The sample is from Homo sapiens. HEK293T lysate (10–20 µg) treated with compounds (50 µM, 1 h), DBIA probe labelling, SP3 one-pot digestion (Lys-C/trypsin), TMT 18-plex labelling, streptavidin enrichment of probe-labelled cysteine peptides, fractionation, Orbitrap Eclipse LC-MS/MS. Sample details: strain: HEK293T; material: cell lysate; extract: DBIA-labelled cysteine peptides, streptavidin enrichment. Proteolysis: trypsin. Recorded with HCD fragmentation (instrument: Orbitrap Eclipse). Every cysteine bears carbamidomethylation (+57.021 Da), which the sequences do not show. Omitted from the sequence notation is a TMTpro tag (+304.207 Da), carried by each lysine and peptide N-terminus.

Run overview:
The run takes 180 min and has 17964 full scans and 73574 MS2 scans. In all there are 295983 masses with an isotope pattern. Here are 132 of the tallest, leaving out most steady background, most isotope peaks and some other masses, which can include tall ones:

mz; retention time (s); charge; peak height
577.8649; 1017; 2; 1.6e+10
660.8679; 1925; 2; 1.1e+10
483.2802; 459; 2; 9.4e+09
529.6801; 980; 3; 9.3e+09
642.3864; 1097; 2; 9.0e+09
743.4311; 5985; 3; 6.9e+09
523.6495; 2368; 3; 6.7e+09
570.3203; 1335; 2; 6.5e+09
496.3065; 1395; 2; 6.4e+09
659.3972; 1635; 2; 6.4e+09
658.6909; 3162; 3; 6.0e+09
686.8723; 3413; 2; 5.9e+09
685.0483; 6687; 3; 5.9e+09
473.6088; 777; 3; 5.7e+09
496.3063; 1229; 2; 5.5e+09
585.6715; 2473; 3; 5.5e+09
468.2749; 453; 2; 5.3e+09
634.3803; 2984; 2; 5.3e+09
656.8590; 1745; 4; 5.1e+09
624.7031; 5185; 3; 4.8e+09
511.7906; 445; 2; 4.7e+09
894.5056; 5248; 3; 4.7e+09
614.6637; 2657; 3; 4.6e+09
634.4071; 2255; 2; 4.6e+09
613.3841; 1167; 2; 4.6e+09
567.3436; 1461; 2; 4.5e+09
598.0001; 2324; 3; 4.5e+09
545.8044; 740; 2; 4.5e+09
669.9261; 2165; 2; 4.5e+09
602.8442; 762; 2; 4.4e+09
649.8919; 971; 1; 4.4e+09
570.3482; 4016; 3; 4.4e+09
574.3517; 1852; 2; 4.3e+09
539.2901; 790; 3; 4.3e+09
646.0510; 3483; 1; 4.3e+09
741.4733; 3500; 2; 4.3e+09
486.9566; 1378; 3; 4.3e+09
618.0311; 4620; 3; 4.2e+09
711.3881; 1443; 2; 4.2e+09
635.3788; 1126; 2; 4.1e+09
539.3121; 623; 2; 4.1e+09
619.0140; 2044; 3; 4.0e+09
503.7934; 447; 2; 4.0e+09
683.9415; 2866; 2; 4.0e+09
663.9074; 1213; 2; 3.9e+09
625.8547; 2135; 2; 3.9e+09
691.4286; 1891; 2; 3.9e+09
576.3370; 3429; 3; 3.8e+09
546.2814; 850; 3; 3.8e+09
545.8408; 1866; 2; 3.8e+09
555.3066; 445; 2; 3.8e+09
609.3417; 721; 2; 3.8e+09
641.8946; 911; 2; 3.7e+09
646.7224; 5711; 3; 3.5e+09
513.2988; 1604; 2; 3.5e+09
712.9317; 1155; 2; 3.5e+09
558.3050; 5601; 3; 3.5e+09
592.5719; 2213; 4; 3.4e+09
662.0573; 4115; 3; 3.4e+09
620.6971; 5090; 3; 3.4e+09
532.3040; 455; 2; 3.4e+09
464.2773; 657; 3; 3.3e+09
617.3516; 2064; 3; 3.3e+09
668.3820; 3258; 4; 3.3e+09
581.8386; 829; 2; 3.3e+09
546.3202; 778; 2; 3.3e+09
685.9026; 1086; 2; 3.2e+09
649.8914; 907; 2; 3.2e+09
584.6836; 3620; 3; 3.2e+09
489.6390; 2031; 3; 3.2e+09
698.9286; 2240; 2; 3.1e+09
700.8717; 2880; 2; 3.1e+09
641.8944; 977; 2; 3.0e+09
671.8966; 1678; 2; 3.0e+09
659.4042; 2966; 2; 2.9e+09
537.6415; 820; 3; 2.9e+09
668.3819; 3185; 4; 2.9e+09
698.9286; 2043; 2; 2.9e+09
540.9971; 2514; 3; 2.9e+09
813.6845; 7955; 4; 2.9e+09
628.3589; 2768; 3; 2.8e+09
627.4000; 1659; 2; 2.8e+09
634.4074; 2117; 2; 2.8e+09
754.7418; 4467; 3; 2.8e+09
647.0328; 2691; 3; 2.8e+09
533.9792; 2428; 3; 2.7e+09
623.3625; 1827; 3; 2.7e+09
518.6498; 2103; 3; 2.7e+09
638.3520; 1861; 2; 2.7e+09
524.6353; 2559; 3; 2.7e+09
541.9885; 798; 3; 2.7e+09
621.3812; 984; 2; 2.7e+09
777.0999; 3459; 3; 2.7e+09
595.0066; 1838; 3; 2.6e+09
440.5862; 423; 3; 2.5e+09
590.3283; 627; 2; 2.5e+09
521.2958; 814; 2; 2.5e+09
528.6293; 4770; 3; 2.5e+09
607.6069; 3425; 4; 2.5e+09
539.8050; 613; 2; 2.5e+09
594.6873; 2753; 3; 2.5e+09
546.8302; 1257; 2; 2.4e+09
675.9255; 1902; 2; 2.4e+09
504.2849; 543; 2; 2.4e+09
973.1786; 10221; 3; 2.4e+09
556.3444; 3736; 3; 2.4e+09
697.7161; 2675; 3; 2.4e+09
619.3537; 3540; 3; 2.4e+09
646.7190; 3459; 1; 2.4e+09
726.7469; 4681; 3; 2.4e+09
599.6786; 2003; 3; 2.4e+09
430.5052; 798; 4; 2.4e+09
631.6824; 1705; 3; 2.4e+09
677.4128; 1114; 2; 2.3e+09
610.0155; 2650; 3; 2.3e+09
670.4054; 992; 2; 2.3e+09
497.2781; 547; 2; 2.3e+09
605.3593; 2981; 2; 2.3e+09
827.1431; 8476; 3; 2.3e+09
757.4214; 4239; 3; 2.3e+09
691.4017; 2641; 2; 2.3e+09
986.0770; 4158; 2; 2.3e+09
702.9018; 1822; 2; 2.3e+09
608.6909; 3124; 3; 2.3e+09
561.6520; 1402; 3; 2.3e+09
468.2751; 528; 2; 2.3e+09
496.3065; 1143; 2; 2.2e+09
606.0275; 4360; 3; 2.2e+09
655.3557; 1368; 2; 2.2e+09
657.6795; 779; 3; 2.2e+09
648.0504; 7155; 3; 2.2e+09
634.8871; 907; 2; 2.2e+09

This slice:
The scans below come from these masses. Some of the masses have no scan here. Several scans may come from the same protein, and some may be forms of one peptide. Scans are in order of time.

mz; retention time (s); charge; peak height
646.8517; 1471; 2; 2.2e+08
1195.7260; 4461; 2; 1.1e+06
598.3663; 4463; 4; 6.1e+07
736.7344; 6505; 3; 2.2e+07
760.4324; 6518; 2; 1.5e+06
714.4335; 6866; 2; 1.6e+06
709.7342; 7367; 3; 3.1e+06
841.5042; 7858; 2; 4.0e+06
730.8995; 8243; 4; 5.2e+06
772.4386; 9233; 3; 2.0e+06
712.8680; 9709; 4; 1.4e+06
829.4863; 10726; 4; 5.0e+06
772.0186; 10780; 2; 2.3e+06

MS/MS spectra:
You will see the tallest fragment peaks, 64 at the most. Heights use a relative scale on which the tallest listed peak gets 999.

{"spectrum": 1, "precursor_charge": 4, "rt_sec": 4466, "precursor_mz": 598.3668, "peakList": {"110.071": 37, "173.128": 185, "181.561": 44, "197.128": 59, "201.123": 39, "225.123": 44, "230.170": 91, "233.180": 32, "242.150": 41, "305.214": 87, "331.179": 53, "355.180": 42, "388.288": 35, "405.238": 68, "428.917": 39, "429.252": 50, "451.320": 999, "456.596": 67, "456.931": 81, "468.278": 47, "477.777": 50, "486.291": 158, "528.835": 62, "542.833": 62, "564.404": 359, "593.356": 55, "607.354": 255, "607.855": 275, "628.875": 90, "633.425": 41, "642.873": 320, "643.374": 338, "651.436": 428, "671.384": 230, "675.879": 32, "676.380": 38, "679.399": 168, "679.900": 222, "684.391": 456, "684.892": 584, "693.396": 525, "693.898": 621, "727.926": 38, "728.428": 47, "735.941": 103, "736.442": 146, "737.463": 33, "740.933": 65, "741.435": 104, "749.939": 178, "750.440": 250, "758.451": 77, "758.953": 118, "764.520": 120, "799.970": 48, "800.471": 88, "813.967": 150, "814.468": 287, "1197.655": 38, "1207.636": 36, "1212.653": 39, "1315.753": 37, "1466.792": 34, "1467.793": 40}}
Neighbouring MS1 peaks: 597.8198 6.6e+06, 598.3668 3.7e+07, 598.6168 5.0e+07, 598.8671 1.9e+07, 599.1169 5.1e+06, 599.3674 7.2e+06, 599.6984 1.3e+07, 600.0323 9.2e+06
Interpreted peaks:
  110.071 immonium H
  173.128 internal-LS-CO
  201.123 internal-LS
  242.150 internal-LQ
  305.214 intact tag
  405.238 b7(3+)
  428.917 b8(3+)
  429.252 b8(3+) isotope
  451.320 y1
  468.278 b1
  477.777 b5-NH3(2+)
  486.291 b5(2+)
  542.833 b6(2+)
  564.404 y2
  607.354 b7(2+)
  607.855 b7(2+) isotope
  633.425 y3-H2O
  642.873 b8(2+)
  643.374 b8(2+) isotope
  651.436 y3
  684.391 b9-H2O(2+)
  684.892 b9-H2O(2+) isotope
  693.396 b9(2+)
  693.898 b9(2+) isotope
  737.463 b3
  740.933 b10-H2O(2+)
  741.435 b10-H2O(2+) isotope
  749.939 b10(2+)
  750.440 b10(2+) isotope
  764.520 y4
  813.967 b11(2+)
  814.468 b11(2+) isotope
Possible sequences:
1. YLRPHLEATLQLSLK	99%
Source protein: Importin-5 (IPO5, O00410)

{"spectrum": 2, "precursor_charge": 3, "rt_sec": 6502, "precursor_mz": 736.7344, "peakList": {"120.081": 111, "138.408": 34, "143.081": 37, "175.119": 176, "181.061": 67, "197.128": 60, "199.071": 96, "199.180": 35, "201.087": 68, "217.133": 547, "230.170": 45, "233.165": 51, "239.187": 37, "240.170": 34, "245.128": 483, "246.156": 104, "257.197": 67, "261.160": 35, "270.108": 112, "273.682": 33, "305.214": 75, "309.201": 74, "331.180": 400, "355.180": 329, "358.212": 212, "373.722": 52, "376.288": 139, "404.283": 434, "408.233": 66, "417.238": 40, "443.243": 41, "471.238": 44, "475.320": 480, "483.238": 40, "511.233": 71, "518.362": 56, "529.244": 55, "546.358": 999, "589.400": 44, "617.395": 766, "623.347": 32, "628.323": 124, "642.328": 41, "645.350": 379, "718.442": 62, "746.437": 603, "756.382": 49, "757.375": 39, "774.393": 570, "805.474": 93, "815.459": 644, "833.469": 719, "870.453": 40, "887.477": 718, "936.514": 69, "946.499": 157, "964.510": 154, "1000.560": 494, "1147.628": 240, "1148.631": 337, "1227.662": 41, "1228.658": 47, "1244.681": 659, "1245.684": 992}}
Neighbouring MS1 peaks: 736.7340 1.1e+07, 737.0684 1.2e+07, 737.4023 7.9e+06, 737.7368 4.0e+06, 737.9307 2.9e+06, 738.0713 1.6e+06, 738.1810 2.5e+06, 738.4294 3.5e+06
Interpreted peaks:
  143.081 internal-AA
  175.119 y1
  201.087 internal-AE
  305.214 intact tag
  331.180 y5(2+)
  376.288 a1
  404.283 b1
  443.243 y7-H2O(2+)
  475.320 b2
  518.362 a3
  546.358 b3
  589.400 a4
  617.395 b4
  718.442 a5
  746.437 b5
  805.474 a6
  815.459 b6-H2O
  833.469 b6
  936.514 a7
  946.499 b7-H2O
  964.510 b7
Possible sequences:
1. VAAAESMP[Oxidation]LLLECARVR via the M+2 peak	70%
2. VAAAESM[Oxidation]PLLLECARVR via the M+2 peak	20%
Source protein: Importin-5 (IPO5, O00410)

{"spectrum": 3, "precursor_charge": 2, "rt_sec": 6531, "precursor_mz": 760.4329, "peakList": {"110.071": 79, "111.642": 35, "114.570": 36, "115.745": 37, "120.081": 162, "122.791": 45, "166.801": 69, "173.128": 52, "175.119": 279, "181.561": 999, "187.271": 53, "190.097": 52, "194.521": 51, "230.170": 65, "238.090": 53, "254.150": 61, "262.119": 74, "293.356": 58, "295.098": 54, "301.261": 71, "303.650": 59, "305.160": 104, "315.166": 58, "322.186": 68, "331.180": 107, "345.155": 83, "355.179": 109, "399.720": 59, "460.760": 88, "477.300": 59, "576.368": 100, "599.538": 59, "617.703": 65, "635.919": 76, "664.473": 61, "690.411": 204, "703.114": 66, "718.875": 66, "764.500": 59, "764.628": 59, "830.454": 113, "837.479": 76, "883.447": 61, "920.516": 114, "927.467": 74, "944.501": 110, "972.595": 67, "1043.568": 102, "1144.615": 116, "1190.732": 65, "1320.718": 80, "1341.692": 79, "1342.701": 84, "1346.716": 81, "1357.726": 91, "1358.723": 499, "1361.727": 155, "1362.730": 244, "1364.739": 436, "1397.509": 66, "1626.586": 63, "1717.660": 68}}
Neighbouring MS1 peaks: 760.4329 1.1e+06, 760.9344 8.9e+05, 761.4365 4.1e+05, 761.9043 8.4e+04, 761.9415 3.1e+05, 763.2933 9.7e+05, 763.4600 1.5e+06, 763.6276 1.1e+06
Interpreted peaks:
  120.081 immonium F
  175.119 y1
  305.160 y2-NH3
  315.166 internal-TVN
  322.186 y2
  477.300 b2
  576.368 b3
  690.411 b4
  830.454 y6
  837.479 b5
  920.516 b6-H2O
  927.467 y7-NH3
  944.501 y7
  1043.568 y8
  1144.615 y9
Possible sequences:
1. ATVNFTLFFR	99%
Source protein: Tyrosine-protein phosphatase non-receptor type 13 (PTPN13, Q12923)

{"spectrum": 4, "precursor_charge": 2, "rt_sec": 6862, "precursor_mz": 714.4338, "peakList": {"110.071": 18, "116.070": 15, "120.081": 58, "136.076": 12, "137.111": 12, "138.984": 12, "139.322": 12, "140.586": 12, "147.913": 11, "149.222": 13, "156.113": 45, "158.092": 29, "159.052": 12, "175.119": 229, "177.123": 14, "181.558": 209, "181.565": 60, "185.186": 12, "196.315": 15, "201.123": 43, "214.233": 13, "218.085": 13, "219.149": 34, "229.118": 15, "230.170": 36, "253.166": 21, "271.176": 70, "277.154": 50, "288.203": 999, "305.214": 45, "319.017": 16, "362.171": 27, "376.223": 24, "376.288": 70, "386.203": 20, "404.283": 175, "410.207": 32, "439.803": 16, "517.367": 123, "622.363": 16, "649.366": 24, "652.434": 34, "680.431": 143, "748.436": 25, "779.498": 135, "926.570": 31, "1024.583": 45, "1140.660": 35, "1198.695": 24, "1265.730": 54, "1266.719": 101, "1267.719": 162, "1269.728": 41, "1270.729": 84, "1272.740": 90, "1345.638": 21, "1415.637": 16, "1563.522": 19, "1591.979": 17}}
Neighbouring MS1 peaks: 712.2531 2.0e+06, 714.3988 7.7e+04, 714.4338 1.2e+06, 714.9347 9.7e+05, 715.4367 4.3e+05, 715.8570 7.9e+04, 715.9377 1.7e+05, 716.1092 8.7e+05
Interpreted peaks:
  120.081 immonium F
  136.076 immonium Y
  158.092 y1-NH3
  175.119 y1
  201.123 internal-DI-CO
  229.118 internal-DI
  271.176 y2-NH3
  277.154 internal-LY
  288.203 y2
  305.214 intact tag
  362.171 internal-FVD
  376.223 internal-LYV
  376.288 a1
  386.203 y3-NH3
  404.283 b1
  410.207 internal-YVF
  517.367 b2
  649.366 y5
  652.434 a3
  680.431 b3
  748.436 y6
  779.498 b4
  926.570 b5
  1024.583 y8
  1140.660 b7
Possible sequences:
1. VLYVFVDIR	99%
Source protein: 2-(3-amino-3-carboxypropyl)histidine synthase subunit 1 (DPH1, Q9BZG8)

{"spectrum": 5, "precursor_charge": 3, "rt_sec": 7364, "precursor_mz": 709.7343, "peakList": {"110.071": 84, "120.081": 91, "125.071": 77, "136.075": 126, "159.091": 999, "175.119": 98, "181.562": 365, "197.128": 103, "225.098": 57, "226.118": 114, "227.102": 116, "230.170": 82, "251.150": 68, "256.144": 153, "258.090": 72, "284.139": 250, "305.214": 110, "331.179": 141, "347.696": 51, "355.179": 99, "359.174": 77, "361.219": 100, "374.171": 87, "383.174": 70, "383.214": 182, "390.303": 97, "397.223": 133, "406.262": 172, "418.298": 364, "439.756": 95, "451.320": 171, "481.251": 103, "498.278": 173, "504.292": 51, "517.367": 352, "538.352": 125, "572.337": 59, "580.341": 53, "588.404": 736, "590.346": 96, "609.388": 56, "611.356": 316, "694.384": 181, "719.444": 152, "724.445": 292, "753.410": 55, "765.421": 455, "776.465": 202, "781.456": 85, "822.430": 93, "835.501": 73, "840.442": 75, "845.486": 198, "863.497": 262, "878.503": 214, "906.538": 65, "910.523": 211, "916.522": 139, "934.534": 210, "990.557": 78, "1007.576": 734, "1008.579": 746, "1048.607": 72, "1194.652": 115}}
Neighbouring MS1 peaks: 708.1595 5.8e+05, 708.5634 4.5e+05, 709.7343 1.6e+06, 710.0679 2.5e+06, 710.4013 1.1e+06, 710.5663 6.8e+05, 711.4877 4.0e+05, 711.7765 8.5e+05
Interpreted peaks:
  110.071 immonium H
  159.091 immonium W
  175.119 y1
  225.098 internal-HS
  251.150 internal-LH
  256.144 internal-WP-CO
  284.139 internal-WP
  305.214 intact tag
  359.174 internal-VAMG
  361.219 y3
  390.303 a1
  397.223 internal-PWL
  418.298 b1
  481.251 y4-NH3
  498.278 y4
  504.292 y8(2+)
  517.367 b2
  588.404 b3
  611.356 y5
  719.444 b4
  724.445 y6
  776.465 b5
  835.501 a6
  845.486 b6-H2O
  863.497 b6
  906.538 a7
  910.523 y7
  916.522 b7-H2O
  934.534 b7
  990.557 y8-NH3
  1007.576 y8
  1008.579 y8 isotope
Possible sequences:
1. LVAMGSAWPWLLHSVR	99%
Source protein: General transcription factor 3C polypeptide 1 (GTF3C1, Q12789)

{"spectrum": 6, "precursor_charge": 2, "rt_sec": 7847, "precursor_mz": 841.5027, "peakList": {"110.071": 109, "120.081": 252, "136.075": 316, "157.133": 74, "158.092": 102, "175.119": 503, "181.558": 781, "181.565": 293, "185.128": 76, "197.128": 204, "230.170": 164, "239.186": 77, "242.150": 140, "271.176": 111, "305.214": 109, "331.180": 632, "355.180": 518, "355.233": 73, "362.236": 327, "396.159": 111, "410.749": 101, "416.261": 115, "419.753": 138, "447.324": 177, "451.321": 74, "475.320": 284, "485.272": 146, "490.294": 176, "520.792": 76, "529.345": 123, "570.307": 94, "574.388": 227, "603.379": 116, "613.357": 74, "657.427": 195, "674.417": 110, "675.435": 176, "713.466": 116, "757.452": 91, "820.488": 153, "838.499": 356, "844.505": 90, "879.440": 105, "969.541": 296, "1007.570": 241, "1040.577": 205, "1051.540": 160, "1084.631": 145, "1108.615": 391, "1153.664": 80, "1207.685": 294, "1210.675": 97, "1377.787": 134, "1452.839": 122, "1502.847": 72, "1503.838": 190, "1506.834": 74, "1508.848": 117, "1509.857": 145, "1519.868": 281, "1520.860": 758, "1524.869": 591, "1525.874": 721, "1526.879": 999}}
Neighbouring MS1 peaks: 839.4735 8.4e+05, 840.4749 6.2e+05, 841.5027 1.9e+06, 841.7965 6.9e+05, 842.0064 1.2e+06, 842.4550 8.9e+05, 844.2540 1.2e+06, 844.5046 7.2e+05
Interpreted peaks:
  136.075 immonium Y
  158.092 y1-NH3
  175.119 y1
  242.150 internal-ALG
  271.176 y2-NH3
  305.214 intact tag
  355.233 internal-ALGL
  362.236 b1
  396.159 internal-TYM
  447.324 a2
  475.320 b2
  529.345 y5
  574.388 b3
  657.427 b4-H2O
  675.435 b4
  713.466 y7
  820.488 b5-H2O
  838.499 b5
  844.505 y8
  969.541 b6
  1007.570 y9
  1040.577 b7
  1108.615 y10
  1153.664 b8
  1207.685 y11
  1210.675 b9
Possible sequences:
1. GLVTYMALGLALR	99%
Source protein: CCR4-NOT transcription complex subunit 1 (CNOT1, A5YKK6)

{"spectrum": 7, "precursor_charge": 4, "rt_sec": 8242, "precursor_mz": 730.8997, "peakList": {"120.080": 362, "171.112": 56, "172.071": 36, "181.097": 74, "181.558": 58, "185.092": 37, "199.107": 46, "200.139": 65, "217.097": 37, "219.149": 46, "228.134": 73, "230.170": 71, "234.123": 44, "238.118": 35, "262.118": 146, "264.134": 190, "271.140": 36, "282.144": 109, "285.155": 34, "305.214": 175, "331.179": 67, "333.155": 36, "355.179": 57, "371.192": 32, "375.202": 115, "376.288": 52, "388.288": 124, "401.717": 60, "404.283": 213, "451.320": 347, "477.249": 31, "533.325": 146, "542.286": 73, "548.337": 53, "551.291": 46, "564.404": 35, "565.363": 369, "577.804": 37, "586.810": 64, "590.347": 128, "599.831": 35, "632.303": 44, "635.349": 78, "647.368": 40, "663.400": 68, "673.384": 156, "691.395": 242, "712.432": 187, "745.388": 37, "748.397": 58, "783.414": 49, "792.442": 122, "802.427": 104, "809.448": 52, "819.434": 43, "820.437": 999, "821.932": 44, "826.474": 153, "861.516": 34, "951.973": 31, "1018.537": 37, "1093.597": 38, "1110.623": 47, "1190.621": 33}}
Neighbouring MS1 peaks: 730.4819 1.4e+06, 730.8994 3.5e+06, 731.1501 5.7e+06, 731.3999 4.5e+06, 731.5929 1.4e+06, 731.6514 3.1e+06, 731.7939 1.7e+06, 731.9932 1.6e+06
Interpreted peaks:
  120.080 immonium F
  171.112 internal-PT-CO
  172.071 internal-GN
  181.097 internal-PT-H2O
  199.107 internal-PT
  200.139 internal-NL-CO
  228.134 internal-NL
  234.123 internal-FN-CO
  262.118 internal-FN
  271.140 internal-VGN
  285.155 internal-GNL
  305.214 intact tag
  333.155 internal-AFN
  371.192 internal-PTTA
  375.202 internal-FNL
  376.288 a1
  404.283 b1
  451.320 y1
  533.325 b2
  548.337 y2-NH3
  565.363 y2
  590.347 b3
  632.303 internal-PTTAFN
  663.400 a4
  673.384 b4-H2O
  691.395 b4
  712.432 y3
  792.442 y11(2+)
  802.427 b5-H2O
  809.448 y4-NH3
  820.437 b5
  826.474 y4
  1018.537 b7
  1093.597 y7-NH3
  1110.623 y7
  1190.621 b9
Possible sequences:
1. VEGTEPTTAFNLFVGNLNFNK	99%
Source protein: Nucleolin (NCL, P19338)

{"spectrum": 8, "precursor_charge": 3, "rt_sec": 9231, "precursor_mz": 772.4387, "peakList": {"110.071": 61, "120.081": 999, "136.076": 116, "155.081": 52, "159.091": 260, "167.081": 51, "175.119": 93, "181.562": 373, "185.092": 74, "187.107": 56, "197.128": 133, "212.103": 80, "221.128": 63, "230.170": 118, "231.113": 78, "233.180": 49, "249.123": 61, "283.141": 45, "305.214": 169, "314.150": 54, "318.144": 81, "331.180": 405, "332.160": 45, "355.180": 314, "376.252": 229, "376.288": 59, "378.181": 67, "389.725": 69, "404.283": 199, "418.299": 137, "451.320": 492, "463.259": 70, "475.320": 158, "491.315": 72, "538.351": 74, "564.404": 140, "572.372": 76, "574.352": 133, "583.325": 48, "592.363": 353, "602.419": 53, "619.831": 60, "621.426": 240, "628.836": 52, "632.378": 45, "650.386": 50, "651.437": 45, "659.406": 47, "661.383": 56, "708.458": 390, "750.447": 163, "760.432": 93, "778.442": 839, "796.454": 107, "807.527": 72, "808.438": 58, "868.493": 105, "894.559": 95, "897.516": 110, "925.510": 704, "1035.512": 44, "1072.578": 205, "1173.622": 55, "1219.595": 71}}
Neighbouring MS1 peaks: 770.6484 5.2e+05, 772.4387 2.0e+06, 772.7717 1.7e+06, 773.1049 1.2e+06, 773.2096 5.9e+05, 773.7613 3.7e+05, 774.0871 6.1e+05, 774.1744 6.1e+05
Interpreted peaks:
  120.081 immonium F
  159.091 immonium W
  187.107 internal-SV
  221.128 internal-FT-CO
  231.113 internal-FT-H2O
  249.123 internal-FT
  305.214 intact tag
  376.288 a1
  404.283 b1
  451.320 y1
  491.315 b2
  564.404 y2
  574.352 b3-H2O
  592.363 b3
  621.426 y3
  708.458 y4
  750.447 a4
  760.432 b4-H2O
  778.442 b4
  807.527 y5
  894.559 y6
  897.516 a5
  925.510 b5
  1072.578 b6
  1173.622 b7
Possible sequences:
1. VSTWFFTTFSVSGLK	99%
Source protein: Ganglioside-induced differentiation-associated protein 2 (GDAP2, Q9NXN4)

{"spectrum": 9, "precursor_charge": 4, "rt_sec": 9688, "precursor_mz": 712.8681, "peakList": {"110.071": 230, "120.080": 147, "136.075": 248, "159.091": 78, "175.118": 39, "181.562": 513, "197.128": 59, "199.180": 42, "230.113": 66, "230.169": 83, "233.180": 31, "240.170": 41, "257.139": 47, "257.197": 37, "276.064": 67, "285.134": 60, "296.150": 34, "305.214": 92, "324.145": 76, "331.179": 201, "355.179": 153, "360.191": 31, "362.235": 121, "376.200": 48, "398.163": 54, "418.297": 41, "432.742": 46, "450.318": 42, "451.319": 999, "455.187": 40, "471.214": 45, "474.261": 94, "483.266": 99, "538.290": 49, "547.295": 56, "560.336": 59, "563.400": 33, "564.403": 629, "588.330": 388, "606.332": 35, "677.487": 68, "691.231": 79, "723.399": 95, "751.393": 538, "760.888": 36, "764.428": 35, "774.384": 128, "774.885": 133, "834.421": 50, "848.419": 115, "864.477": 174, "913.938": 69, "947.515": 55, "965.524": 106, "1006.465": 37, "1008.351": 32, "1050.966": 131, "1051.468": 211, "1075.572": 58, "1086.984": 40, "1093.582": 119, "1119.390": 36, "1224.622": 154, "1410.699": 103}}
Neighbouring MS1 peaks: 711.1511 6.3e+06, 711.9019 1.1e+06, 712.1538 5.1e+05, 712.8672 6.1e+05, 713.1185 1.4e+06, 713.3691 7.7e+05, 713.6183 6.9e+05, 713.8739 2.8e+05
Interpreted peaks:
  110.071 immonium H
  120.080 immonium F
  136.075 immonium Y
  159.091 immonium W
  230.113 internal-TQ
  257.139 internal-HF-CO
  276.064 internal-CD
  285.134 internal-HF
  296.150 internal-WH-CO
  305.214 intact tag
  324.145 internal-WH
  362.235 b1
  451.319 y1
  455.187 internal-MWH
  471.214 internal-WHF
  560.336 a3
  564.403 y2
  588.330 b3
  677.487 y3
  723.399 a4
  751.393 b4
  774.384 b10(2+)
  774.885 b10(2+) isotope
  864.477 b5
  947.515 b6-H2O
  965.524 b6
  1050.966 b14(2+)
  1051.468 b14(2+) isotope
  1075.572 b7-H2O
  1093.582 b7
  1224.622 b8
  1410.699 b9
Possible sequences:
1. GPEYLTQMWHFMCDALIK	99%
Source protein: Importin-5 (IPO5, O00410)

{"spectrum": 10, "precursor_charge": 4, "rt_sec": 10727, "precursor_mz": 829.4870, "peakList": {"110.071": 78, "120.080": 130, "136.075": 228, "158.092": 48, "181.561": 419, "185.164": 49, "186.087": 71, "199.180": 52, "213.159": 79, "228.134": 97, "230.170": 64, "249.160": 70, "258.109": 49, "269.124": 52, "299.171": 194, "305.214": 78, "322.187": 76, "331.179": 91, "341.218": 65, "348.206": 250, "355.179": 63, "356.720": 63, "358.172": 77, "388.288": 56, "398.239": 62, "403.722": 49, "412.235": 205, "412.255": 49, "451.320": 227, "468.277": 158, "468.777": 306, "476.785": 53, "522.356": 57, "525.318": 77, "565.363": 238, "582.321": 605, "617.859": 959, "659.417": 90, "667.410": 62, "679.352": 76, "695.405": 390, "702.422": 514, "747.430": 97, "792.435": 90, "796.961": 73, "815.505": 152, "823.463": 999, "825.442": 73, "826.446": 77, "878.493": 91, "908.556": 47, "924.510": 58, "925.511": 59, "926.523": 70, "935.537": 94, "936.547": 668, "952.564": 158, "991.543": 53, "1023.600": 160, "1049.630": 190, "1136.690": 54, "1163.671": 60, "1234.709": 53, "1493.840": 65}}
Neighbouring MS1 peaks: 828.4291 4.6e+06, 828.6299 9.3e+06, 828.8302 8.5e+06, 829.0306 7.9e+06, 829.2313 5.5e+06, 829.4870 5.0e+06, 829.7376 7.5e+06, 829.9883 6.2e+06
Interpreted peaks:
  110.071 immonium H
  136.075 immonium Y
  158.092 internal-NA-CO
  185.164 internal-LV-CO
  186.087 internal-NA
  213.159 internal-LV
  228.134 internal-NL
  299.171 internal-INA
  305.214 intact tag
  322.187 internal-IAH
  341.218 internal-LIN
  358.172 internal-GTQA
  398.239 internal-NALV
  412.255 internal-LINA
  451.320 y1
  468.277 b1
  476.785 y5(2+)
  565.363 y2
  582.321 b2
  667.410 a3
  695.405 b3
  702.422 y3
  747.430 y11(2+)
  796.961 y12(2+)
  815.505 y4
  823.463 b4
  878.493 y13(2+)
  908.556 a5
  926.523 y14-NH3(2+)
  935.537 y5-NH3
  936.547 b5
  952.564 y5
  1023.600 y6
  1049.630 b6
  1136.690 y7
  1163.671 b7
  1234.709 b8
  1493.840 y11
Possible sequences:
1. YNLQLINALVLYVGTQAIAHIHNK	99%
Source protein: CCR4-NOT transcription complex subunit 1 (CNOT1, A5YKK6)

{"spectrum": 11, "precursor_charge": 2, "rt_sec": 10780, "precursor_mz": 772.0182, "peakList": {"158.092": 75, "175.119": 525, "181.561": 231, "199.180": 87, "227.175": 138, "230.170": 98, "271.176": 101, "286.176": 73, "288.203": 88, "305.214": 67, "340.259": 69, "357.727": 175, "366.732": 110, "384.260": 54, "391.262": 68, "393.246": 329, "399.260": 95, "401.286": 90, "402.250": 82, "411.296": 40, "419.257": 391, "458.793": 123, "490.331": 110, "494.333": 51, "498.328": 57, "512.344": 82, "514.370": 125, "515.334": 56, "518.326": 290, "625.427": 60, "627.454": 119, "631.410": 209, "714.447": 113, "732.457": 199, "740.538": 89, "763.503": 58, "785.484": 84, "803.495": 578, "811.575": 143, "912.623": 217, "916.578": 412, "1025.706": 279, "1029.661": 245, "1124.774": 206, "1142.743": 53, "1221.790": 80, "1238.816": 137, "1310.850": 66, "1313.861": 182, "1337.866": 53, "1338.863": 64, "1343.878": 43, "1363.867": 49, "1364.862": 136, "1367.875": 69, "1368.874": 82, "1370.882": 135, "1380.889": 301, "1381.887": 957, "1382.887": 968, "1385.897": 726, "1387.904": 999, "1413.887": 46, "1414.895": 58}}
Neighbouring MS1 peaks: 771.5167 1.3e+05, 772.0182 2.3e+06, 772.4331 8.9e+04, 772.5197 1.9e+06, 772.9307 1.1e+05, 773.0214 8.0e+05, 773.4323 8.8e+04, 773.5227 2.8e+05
Interpreted peaks:
  158.092 y1-NH3
  175.119 y1
  199.180 internal-IL-CO
  227.175 internal-IL
  271.176 y2-NH3
  286.176 internal-LTA
  288.203 y2
  305.214 intact tag
  340.259 internal-ILL
  384.260 y3-NH3
  391.262 a1
  399.260 internal-LTAI
  401.286 y3
  411.296 internal-AILL
  419.257 b1
  490.331 a2
  514.370 y4
  518.326 b2
  627.454 y5
  631.410 b3
  714.447 b4-H2O
  732.457 b4
  740.538 y6
  763.503 precursor-NH3(2+)
  785.484 b5-H2O
  803.495 b5
  811.575 y7
  912.623 y8
  916.578 b6
  1025.706 y9
  1029.661 b7
  1124.774 y10
  1142.743 b8
Possible sequences:
1. NVLTAILLLLR	99%
Source protein: Cilia- and flagella-associated protein 410 (CFAP410, O43822)

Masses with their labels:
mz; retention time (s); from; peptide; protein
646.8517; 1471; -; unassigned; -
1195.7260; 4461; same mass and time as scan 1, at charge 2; YLRPHLEATLQLSLK; IPO5
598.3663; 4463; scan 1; YLRPHLEATLQLSLK; IPO5
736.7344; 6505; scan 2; VAAAESMP[Oxidation]LLLECARVR via the M+2 peak (site uncertain); IPO5
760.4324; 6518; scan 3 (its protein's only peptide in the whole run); ATVNFTLFFR; PTPN13 (rests on one peptide)
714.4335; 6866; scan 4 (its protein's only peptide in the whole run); VLYVFVDIR; DPH1 (rests on one peptide)
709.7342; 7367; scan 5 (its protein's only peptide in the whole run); LVAMGSAWPWLLHSVR; GTF3C1 (rests on one peptide)
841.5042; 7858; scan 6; GLVTYMALGLALR; CNOT1
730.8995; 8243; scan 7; VEGTEPTTAFNLFVGNLNFNK; NCL
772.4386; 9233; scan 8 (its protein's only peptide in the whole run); VSTWFFTTFSVSGLK; GDAP2 (rests on one peptide)
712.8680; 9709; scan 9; GPEYLTQMWHFMCDALIK; IPO5
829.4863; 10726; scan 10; YNLQLINALVLYVGTQAIAHIHNK; CNOT1
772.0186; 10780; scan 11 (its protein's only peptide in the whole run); NVLTAILLLLR; CFAP410 (rests on one peptide)

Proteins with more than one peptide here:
- Scans 1, 2 and 9: 3 peptides of Importin-5 (IPO5, O00410). These scans cover residues 250-264 and 721-755 of its 1097 residues.
- Scans 6 and 10: 2 peptides of CCR4-NOT transcription complex subunit 1 (CNOT1, A5YKK6). These scans cover residues 924-936 and 2210-2233 of its 2376 residues.